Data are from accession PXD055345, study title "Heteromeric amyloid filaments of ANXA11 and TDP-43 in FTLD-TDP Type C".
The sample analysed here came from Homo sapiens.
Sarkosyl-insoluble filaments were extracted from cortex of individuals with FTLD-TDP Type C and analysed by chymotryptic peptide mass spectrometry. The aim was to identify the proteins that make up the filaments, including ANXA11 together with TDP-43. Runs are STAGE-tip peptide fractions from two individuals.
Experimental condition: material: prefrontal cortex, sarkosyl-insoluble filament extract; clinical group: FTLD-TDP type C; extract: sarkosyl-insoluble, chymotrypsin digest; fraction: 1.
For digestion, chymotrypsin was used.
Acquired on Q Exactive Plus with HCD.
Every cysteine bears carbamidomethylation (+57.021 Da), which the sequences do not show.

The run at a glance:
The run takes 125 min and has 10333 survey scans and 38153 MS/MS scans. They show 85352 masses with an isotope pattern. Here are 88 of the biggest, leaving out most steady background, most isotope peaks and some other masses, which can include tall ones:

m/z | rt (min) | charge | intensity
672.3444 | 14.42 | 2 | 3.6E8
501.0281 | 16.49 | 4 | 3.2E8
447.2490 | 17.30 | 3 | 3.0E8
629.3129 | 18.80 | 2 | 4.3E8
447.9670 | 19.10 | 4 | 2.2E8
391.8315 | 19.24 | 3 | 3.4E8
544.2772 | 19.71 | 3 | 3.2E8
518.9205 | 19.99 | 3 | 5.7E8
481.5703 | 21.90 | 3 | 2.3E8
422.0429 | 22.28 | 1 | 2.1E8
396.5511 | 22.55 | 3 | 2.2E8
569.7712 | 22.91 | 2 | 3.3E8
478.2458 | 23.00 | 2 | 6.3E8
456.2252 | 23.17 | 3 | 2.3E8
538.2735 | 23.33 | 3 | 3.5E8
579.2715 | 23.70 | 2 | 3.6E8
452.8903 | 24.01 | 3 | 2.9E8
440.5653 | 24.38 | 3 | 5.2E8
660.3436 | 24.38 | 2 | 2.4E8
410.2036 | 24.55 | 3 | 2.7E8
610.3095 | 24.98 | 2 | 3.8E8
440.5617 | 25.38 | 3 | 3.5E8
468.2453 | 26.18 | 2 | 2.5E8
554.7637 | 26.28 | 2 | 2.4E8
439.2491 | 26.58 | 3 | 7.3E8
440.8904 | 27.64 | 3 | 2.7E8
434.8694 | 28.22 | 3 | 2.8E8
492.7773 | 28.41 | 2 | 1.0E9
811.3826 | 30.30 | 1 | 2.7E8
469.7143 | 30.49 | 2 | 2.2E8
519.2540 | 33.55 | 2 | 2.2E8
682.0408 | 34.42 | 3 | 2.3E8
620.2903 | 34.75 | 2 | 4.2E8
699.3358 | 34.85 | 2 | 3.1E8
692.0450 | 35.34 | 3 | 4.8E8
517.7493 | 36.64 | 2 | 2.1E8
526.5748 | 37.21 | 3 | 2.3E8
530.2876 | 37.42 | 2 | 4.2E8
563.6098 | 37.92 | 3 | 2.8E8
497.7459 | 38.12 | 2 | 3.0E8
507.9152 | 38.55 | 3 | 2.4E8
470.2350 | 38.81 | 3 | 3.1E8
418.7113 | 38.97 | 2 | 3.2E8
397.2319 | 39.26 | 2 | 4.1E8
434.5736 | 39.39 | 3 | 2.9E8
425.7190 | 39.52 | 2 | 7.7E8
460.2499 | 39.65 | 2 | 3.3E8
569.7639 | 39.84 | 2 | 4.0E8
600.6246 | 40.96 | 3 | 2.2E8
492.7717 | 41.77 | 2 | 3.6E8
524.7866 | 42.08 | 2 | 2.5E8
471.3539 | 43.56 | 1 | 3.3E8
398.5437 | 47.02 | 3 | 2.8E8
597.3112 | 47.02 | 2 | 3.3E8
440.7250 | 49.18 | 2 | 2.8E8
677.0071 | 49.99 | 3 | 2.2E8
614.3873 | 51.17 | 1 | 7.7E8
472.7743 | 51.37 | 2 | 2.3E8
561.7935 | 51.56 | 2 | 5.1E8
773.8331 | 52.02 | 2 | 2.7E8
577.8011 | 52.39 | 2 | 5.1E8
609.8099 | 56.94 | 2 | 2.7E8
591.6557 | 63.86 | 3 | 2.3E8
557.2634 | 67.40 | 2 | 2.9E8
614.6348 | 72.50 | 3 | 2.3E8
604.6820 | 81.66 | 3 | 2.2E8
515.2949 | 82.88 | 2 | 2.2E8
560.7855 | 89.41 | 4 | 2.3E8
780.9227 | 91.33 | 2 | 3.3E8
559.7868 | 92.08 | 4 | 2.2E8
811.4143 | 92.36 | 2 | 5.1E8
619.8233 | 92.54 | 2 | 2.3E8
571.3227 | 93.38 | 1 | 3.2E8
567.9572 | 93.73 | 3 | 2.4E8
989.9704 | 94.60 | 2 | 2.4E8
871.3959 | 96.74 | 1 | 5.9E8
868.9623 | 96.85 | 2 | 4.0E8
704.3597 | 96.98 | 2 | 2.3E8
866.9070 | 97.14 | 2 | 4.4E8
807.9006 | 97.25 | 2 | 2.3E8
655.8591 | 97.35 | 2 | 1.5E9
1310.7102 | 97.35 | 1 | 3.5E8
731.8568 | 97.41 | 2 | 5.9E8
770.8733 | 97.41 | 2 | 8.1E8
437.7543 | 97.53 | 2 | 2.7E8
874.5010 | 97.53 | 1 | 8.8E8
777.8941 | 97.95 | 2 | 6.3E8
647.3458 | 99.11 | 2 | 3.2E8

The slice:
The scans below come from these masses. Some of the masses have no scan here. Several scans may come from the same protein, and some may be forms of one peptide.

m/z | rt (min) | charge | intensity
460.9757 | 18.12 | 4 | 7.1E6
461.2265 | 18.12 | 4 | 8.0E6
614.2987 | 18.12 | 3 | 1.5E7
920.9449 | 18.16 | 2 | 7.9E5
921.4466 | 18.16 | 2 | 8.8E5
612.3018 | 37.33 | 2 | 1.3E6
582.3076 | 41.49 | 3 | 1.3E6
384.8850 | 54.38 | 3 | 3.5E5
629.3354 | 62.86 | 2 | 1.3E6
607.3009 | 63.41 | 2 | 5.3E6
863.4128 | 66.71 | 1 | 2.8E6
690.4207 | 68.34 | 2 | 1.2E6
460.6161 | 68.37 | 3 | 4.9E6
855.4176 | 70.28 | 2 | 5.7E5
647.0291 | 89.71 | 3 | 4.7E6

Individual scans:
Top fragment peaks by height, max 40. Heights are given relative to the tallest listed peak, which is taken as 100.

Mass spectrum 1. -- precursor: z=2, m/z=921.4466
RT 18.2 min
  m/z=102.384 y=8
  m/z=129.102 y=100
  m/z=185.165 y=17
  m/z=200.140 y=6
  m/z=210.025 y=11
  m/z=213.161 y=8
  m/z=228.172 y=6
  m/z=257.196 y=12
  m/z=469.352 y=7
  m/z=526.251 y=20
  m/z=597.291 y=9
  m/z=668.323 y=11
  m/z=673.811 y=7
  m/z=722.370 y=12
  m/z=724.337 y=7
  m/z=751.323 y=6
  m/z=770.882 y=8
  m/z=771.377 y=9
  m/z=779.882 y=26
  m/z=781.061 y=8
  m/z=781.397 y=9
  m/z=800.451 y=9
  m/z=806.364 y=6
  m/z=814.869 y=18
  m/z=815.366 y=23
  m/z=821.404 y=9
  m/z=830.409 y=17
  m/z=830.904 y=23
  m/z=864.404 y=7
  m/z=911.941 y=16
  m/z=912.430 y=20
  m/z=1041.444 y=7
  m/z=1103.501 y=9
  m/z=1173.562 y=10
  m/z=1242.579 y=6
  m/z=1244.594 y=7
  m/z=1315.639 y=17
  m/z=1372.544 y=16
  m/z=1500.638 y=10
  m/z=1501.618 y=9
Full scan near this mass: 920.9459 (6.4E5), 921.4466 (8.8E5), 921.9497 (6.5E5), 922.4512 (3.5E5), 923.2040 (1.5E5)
Candidate sequences:
- IVKKSEDEEDAAKDTY isolated at M+1, 99%
Protein: RNA 3'-terminal phosphate cyclase (RTCA, O00442)
Peak labels: {"a2": 185.165, "int AK": 200.140, "b2": 213.161, "int VK": 228.172, "int KK": 257.196, "b4": 469.352, "y4": 526.251, "y5": 597.291, "y6": 668.323, "b13^2": 722.370, "b14-H2O^2": 770.882, "b14-NH3^2": 771.377, "b14^2": 779.882, "b7": 800.451, "y14-NH3^2": 806.364, "y14^2": 814.869, "y14^2 M+1": 815.366, "b15-H2O^2": 821.404, "b15^2": 830.409, "b15^2 M+1": 830.904, "y15^2": 864.404, "p-H2O^2": 911.941, "p-NH3^2": 912.430, "y9": 1041.444, "b10": 1173.562, "b11": 1244.594, "b12": 1315.639, "y12": 1372.544, "y13": 1500.638}

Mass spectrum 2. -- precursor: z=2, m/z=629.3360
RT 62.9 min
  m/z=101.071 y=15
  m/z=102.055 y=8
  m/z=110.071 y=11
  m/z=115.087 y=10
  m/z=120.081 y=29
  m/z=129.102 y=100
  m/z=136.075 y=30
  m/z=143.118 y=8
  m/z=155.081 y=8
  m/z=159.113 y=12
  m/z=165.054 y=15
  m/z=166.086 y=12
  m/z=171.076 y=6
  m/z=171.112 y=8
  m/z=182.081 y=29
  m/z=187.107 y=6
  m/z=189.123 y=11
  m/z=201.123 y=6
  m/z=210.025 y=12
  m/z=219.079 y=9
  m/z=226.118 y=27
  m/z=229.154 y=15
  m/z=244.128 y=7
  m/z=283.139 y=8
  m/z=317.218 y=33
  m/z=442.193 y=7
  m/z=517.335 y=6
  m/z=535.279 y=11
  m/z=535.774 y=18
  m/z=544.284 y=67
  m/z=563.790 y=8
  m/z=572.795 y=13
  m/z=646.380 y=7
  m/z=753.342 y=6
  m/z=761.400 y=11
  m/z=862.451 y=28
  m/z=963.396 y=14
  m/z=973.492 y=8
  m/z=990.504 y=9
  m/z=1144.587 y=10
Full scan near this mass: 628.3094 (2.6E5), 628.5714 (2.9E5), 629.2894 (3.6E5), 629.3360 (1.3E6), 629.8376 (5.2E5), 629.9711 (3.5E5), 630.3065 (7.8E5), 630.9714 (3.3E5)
Candidate sequences:
- LGPQTDESIKGL, 99%
Protein: Ferrochelatase, mitochondrial (FECH, P22830)
Peak labels: {"Imm-Q": 101.071, "Imm-E": 102.055, "a2": 143.118, "b2": 171.112, "y2": 189.123, "int GPQ": 283.139, "y3": 317.218, "int PQTD": 442.193, "y5": 517.335, "b10^2": 535.279, "y10-NH3^2": 535.774, "y10^2": 544.284, "b11^2": 563.790, "y11^2": 572.795, "y6": 646.380, "y7": 761.400, "y8": 862.451, "y9-NH3": 973.492, "y9": 990.504, "y11": 1144.587}

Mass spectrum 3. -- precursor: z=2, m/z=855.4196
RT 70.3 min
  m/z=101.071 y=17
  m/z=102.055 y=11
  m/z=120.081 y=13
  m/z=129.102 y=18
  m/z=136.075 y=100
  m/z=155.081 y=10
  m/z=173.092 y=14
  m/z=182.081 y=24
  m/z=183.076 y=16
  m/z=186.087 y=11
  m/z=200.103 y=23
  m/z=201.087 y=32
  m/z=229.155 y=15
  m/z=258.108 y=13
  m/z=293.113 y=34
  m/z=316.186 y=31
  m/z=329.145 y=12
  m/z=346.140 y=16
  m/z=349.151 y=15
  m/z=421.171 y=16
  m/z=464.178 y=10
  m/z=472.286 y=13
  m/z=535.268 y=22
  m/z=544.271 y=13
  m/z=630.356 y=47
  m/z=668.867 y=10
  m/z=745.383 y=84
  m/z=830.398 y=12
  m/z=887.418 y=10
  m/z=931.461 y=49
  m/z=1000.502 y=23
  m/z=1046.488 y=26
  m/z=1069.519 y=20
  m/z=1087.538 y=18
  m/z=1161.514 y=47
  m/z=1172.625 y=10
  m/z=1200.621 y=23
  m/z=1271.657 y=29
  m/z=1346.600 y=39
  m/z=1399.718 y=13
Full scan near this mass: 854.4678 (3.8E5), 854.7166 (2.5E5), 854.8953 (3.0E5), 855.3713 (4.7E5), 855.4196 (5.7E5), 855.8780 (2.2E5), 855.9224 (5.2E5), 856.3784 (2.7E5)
Candidate sequences:
- RQVSTEEGLSLAQEY, 99%
Protein: GTP-binding protein Rit2 (RIT2, Q99578)
Peak labels: {"Imm-Q": 101.071, "Imm-E": 102.055, "Imm-Y": 136.075, "y1": 182.081, "y2-H2O": 293.113, "int AQE": 329.145, "y3-H2O": 421.171, "b10-H2O^2": 535.268, "b10^2": 544.271, "b7": 830.398, "b8": 887.418, "b9": 1000.502, "b10-H2O": 1069.519, "b10": 1087.538, "a11": 1172.625, "b11": 1200.621, "b12": 1271.657, "b13": 1399.718}

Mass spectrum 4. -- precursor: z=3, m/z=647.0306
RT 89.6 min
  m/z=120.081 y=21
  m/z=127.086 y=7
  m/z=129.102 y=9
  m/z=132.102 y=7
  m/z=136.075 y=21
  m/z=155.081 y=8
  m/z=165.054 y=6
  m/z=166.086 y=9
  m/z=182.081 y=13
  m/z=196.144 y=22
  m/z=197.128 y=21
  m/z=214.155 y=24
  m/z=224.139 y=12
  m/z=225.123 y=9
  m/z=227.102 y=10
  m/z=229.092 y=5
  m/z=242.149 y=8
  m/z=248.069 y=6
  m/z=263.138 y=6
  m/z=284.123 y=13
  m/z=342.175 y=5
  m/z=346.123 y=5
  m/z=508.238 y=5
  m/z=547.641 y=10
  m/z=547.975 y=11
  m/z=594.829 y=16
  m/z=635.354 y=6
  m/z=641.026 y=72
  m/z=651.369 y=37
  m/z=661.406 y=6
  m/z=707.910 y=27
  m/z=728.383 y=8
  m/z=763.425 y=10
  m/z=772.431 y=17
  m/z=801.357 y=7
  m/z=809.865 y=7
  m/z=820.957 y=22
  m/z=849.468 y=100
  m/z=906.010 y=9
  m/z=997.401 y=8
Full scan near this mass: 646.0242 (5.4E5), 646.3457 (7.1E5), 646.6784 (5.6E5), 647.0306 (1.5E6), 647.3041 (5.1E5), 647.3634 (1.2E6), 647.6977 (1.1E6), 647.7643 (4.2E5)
Candidate sequences:
- QLGPEILQRENPRLIY, 99%
Protein: Alpha-methylacyl-CoA racemase (AMACR, Q9UHK6)
Peak labels: {"int GP-CO": 127.086, "Imm-Y": 136.075, "int GP": 155.081, "y1": 182.081, "a2": 214.155, "b2-H2O": 224.139, "b2-NH3": 225.123, "int PE": 227.102, "b2": 242.149, "int GPE": 284.123, "b5-NH3": 508.238, "y13^3": 547.641, "y13^3 M+1": 547.975, "y9^2": 594.829, "p-H2O^3": 641.026, "y10^2": 651.369, "y5": 661.406, "y11^2": 707.910, "y12-H2O^2": 763.425, "y12^2": 772.431, "y13^2": 820.957, "y14^2": 849.468, "y15^2": 906.010}

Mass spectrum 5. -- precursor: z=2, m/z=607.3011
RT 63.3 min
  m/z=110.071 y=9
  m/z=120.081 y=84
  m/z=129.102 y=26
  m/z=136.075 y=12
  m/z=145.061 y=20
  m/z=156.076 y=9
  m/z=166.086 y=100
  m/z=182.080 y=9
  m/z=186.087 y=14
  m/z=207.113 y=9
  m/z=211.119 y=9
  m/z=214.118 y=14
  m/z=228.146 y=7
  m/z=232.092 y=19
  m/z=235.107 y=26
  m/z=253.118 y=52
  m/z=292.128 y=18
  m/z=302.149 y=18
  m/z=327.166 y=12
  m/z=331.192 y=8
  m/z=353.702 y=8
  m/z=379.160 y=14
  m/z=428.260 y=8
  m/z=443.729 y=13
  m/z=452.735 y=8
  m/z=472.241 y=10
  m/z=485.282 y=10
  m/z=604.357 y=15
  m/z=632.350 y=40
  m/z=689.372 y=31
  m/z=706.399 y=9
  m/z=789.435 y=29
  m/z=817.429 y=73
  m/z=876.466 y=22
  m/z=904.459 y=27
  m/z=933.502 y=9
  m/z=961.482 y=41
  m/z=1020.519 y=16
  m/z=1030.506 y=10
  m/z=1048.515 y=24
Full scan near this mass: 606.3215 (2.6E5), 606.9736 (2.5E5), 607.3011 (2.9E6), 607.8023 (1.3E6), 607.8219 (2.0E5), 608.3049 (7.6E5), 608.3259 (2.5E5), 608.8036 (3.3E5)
Candidate sequences:
- ARLSGFGQSGSF, 99%
Protein: Alpha-methylacyl-CoA racemase (AMACR, Q9UHK6)
Peak labels: {"Imm-F": 120.081, "int SG": 145.061, "y1": 166.086, "int GQ": 186.087, "b2-NH3": 211.119, "b2": 228.146, "int SGS": 232.092, "y2-H2O": 235.107, "y2": 253.118, "y3-H2O": 292.128, "y4-H2O": 379.160, "b4": 428.260, "b9-H2O^2": 443.729, "b9^2": 452.735, "b10-H2O^2": 472.241, "b5": 485.282, "a6": 604.357, "b6": 632.350, "b7": 689.372, "a8": 789.435, "b8": 817.429, "a9": 876.466, "b9": 904.459, "b10": 961.482, "a11": 1020.519, "b11-H2O": 1030.506, "b11": 1048.515}

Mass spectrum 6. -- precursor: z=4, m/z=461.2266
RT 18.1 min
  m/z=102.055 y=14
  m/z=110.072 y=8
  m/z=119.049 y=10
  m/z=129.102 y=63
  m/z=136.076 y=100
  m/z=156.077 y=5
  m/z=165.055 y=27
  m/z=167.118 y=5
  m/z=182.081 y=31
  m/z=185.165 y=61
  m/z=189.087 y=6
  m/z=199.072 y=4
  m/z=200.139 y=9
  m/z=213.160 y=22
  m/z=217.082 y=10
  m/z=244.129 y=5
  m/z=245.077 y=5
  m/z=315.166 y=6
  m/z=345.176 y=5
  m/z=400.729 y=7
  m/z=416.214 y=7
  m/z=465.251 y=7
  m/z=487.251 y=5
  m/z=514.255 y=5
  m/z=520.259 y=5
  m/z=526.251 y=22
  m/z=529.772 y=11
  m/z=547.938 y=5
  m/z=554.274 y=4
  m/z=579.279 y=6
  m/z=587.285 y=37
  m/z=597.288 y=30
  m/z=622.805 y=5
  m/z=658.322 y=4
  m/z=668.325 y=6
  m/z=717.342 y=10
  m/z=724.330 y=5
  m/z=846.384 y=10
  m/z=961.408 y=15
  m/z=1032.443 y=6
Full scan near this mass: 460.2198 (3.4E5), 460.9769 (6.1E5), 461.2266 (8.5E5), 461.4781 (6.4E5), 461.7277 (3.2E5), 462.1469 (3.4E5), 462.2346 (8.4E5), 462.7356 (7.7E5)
Candidate sequences:
- IVKKSEDEEDAAKDTY isolated at M+1, 99%
Protein: RNA 3'-terminal phosphate cyclase (RTCA, O00442)
Peak labels: {"Imm-E": 102.055, "Imm-Y": 136.076, "y1": 182.081, "a2": 185.165, "int SE-CO": 189.087, "int SE-H2O": 199.072, "int AK": 200.139, "b2": 213.160, "int SE": 217.082, "int KD": 244.129, "int ED": 245.077, "int AKD": 315.166, "int KSE": 345.176, "b7^2": 400.729, "int AKDT": 416.214, "b8^2": 465.251, "b14^3": 520.259, "y4": 526.251, "b9^2": 529.772, "y5-H2O": 579.279, "b10^2": 587.285, "y5": 597.288, "b11^2": 622.805, "b12^2": 658.322, "y6": 668.325}

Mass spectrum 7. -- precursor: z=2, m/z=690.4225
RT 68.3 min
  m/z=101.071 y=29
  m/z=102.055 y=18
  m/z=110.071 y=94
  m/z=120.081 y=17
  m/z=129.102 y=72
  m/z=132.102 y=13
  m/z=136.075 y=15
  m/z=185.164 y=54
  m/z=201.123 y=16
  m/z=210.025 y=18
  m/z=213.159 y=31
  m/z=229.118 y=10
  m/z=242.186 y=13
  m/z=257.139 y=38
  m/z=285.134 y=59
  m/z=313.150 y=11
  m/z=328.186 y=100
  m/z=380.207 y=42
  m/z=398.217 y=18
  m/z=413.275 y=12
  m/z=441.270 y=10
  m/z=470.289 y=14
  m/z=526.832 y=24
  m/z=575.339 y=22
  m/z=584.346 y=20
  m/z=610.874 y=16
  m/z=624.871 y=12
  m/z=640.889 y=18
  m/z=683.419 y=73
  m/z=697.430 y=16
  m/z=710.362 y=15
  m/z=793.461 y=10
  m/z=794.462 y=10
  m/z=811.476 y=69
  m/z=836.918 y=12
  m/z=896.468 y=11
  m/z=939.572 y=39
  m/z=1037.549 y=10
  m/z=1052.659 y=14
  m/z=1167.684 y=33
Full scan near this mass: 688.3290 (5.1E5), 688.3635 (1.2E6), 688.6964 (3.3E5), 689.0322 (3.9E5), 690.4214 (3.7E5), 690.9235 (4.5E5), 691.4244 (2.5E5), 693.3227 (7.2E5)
Candidate sequences:
- VLDLKQPRGAAVL, 99%
Protein: Alpha-methylacyl-CoA racemase (AMACR, Q9UHK6)
Peak labels: {"Imm-Q": 101.071, "y1": 132.102, "a2": 185.164, "int LD-CO": 201.123, "b2": 213.159, "int LD": 229.118, "int LK": 242.186, "b3": 328.186, "a4": 413.275, "b4": 441.270, "y9^2": 470.289, "y10^2": 526.832, "b11^2": 575.339, "y11^2": 584.346, "b12^2": 624.871, "y12^2": 640.889, "y7": 683.419, "b6": 697.430, "y8": 811.476, "y9": 939.572, "y10": 1052.659, "y11": 1167.684}

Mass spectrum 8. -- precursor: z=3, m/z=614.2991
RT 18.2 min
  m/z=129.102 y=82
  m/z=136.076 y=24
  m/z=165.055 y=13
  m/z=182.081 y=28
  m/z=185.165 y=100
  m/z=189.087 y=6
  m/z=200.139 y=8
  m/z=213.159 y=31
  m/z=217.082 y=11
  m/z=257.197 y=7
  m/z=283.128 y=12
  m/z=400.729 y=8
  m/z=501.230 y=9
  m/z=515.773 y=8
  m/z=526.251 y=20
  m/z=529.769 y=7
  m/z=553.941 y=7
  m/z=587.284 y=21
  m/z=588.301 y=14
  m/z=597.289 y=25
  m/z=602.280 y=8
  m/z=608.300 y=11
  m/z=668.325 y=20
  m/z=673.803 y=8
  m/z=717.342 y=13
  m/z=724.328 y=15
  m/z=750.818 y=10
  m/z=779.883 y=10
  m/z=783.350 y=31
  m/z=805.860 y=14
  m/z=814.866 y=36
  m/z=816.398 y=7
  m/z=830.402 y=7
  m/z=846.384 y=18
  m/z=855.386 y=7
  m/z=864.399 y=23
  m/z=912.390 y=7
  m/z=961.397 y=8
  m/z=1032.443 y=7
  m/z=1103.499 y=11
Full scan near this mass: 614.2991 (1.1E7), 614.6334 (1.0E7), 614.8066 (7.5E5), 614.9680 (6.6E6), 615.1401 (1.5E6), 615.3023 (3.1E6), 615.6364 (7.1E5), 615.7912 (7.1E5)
Candidate sequences:
- IVKKSEDEEDAAKDTY, 99%
Protein: RNA 3'-terminal phosphate cyclase (RTCA, O00442)
Peak labels: {"Imm-Y": 136.076, "y1": 182.081, "a2": 185.165, "int SE-CO": 189.087, "int AK": 200.139, "b2": 213.159, "int SE": 217.082, "int KK": 257.197, "y2": 283.128, "b7^2": 400.729, "y4": 526.251, "b9^2": 529.769, "b10^2": 587.284, "y5": 597.289, "p-H2O^3": 608.300, "y6": 668.325, "y13^2": 750.818, "b14^2": 779.883, "y7": 783.350, "y14-H2O^2": 805.860, "y14^2": 814.866, "b15^2": 830.402, "y15-H2O^2": 855.386, "y15^2": 864.399, "y8": 912.390}

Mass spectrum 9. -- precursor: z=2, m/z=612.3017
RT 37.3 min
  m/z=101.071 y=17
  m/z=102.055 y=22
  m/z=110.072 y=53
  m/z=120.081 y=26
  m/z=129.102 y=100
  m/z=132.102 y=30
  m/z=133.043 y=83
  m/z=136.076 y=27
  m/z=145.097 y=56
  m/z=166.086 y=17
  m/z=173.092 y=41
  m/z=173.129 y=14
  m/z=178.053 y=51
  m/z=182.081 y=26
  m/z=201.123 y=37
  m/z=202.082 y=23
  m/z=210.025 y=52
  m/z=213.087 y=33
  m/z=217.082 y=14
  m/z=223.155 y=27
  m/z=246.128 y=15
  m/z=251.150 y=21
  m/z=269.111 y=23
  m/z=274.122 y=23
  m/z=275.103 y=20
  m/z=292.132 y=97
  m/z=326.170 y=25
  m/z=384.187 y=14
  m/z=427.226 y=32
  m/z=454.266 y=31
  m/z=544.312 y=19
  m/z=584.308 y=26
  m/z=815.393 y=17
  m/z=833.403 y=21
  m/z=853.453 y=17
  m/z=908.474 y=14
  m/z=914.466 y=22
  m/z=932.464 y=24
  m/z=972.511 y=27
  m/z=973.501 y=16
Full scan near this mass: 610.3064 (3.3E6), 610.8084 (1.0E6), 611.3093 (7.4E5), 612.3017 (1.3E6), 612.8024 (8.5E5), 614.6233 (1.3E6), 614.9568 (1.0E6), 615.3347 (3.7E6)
Candidate sequences:
- TADTKTAGSVCL, 90%
Protein: RNA 3'-terminal phosphate cyclase (RTCA, O00442)
Peak labels: {"y1": 132.102, "Imm-C(cam)": 133.043, "a2": 145.097, "b2": 173.092, "y2-H2O": 274.122, "y2": 292.132, "b9-H2O": 815.393, "b9": 833.403, "b10": 932.464}

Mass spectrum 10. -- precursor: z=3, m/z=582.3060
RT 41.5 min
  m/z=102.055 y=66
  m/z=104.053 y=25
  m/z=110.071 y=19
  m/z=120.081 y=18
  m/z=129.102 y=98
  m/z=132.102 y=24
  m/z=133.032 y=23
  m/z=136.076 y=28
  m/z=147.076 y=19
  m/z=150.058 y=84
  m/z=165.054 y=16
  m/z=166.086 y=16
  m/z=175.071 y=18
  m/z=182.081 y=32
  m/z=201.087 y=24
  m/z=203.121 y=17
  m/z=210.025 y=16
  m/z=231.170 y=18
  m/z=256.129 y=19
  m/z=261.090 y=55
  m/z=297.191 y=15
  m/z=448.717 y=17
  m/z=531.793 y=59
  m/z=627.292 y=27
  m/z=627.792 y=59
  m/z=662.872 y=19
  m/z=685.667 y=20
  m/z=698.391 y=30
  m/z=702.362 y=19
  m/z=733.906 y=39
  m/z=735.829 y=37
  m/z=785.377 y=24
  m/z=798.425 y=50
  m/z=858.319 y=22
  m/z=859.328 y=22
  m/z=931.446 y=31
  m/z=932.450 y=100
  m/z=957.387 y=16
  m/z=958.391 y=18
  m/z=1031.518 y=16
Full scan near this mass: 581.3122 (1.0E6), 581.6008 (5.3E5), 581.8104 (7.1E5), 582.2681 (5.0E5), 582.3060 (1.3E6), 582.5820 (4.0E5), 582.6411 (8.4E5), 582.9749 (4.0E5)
Candidate sequences:
- GKRGVNADKVGIEAAEM, 90%
Protein: RNA 3'-terminal phosphate cyclase (RTCA, O00442)
Peak labels: {"Imm-E": 102.055, "Imm-M": 104.053, "y1": 150.058, "y2-H2O": 261.090, "b13^2": 662.872, "b14^2": 698.391, "b15^2": 733.906, "b8": 798.425}

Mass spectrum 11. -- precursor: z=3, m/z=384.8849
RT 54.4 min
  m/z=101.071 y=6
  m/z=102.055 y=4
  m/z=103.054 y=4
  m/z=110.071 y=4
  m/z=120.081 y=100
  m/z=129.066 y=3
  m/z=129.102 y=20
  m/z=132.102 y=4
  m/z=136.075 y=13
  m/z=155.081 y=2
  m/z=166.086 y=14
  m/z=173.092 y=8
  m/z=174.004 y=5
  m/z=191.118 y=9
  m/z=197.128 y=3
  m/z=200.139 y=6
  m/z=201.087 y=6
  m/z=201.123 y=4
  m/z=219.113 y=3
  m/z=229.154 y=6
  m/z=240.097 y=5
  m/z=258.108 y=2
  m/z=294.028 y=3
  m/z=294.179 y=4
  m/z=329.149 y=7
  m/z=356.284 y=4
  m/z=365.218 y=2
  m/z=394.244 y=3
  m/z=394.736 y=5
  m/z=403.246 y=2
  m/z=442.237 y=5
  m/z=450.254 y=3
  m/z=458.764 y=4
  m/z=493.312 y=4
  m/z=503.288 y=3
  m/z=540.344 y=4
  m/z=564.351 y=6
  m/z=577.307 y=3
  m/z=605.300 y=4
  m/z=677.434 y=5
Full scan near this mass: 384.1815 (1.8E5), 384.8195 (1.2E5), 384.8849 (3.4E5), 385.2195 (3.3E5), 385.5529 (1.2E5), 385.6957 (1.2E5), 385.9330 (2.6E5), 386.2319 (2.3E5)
Candidate sequences:
- FAEQIAKAKF, 99%
Protein: RNA 3'-terminal phosphate cyclase (RTCA, O00442)
Peak labels: {"Imm-Q": 101.071, "Imm-E": 102.055, "Imm-F": 120.081, "y1": 166.086, "int AE-CO": 173.092, "a2": 191.118, "int AK": 200.139, "int AE": 201.087, "b2": 219.113, "int EQ-H2O": 240.097, "int EQ": 258.108, "y2": 294.179, "y3": 365.218, "y7-NH3^2": 394.736, "y7^2": 403.246, "y8-H2O^2": 458.764, "y4": 493.312, "y9^2": 503.288, "y5": 564.351, "y6": 677.434}

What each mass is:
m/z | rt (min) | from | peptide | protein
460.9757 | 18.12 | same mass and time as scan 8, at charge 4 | IVKKSEDEEDAAKDTY | RTCA
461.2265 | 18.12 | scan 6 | IVKKSEDEEDAAKDTY isolated at M+1 | RTCA
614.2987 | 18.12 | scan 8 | IVKKSEDEEDAAKDTY | RTCA
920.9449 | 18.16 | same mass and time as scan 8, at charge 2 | IVKKSEDEEDAAKDTY | RTCA
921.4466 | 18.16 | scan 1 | IVKKSEDEEDAAKDTY isolated at M+1 | RTCA
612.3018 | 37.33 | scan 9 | TADTKTAGSVCL | RTCA
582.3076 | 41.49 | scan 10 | GKRGVNADKVGIEAAEM | RTCA
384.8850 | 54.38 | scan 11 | FAEQIAKAKF | RTCA
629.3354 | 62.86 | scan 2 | LGPQTDESIKGL | FECH
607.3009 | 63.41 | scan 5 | ARLSGFGQSGSF | AMACR
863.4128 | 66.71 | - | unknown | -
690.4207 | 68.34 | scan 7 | VLDLKQPRGAAVL | AMACR
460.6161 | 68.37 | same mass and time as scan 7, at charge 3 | VLDLKQPRGAAVL | AMACR
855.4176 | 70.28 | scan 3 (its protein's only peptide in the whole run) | RQVSTEEGLSLAQEY | RIT2 (rests on one peptide)
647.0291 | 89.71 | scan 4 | QLGPEILQRENPRLIY | AMACR

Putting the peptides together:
- Scans 1, 6, 8, 9, 10 and 11: 4 peptides of RNA 3'-terminal phosphate cyclase (RTCA, O00442). These scans cover residues 90-101, 264-280 and 327-352 of its 366 residues.
- Scans 4, 5 and 7: 3 peptides of Alpha-methylacyl-CoA racemase (AMACR, Q9UHK6). These scans cover residues 54-66 and 89-116 of its 382 residues.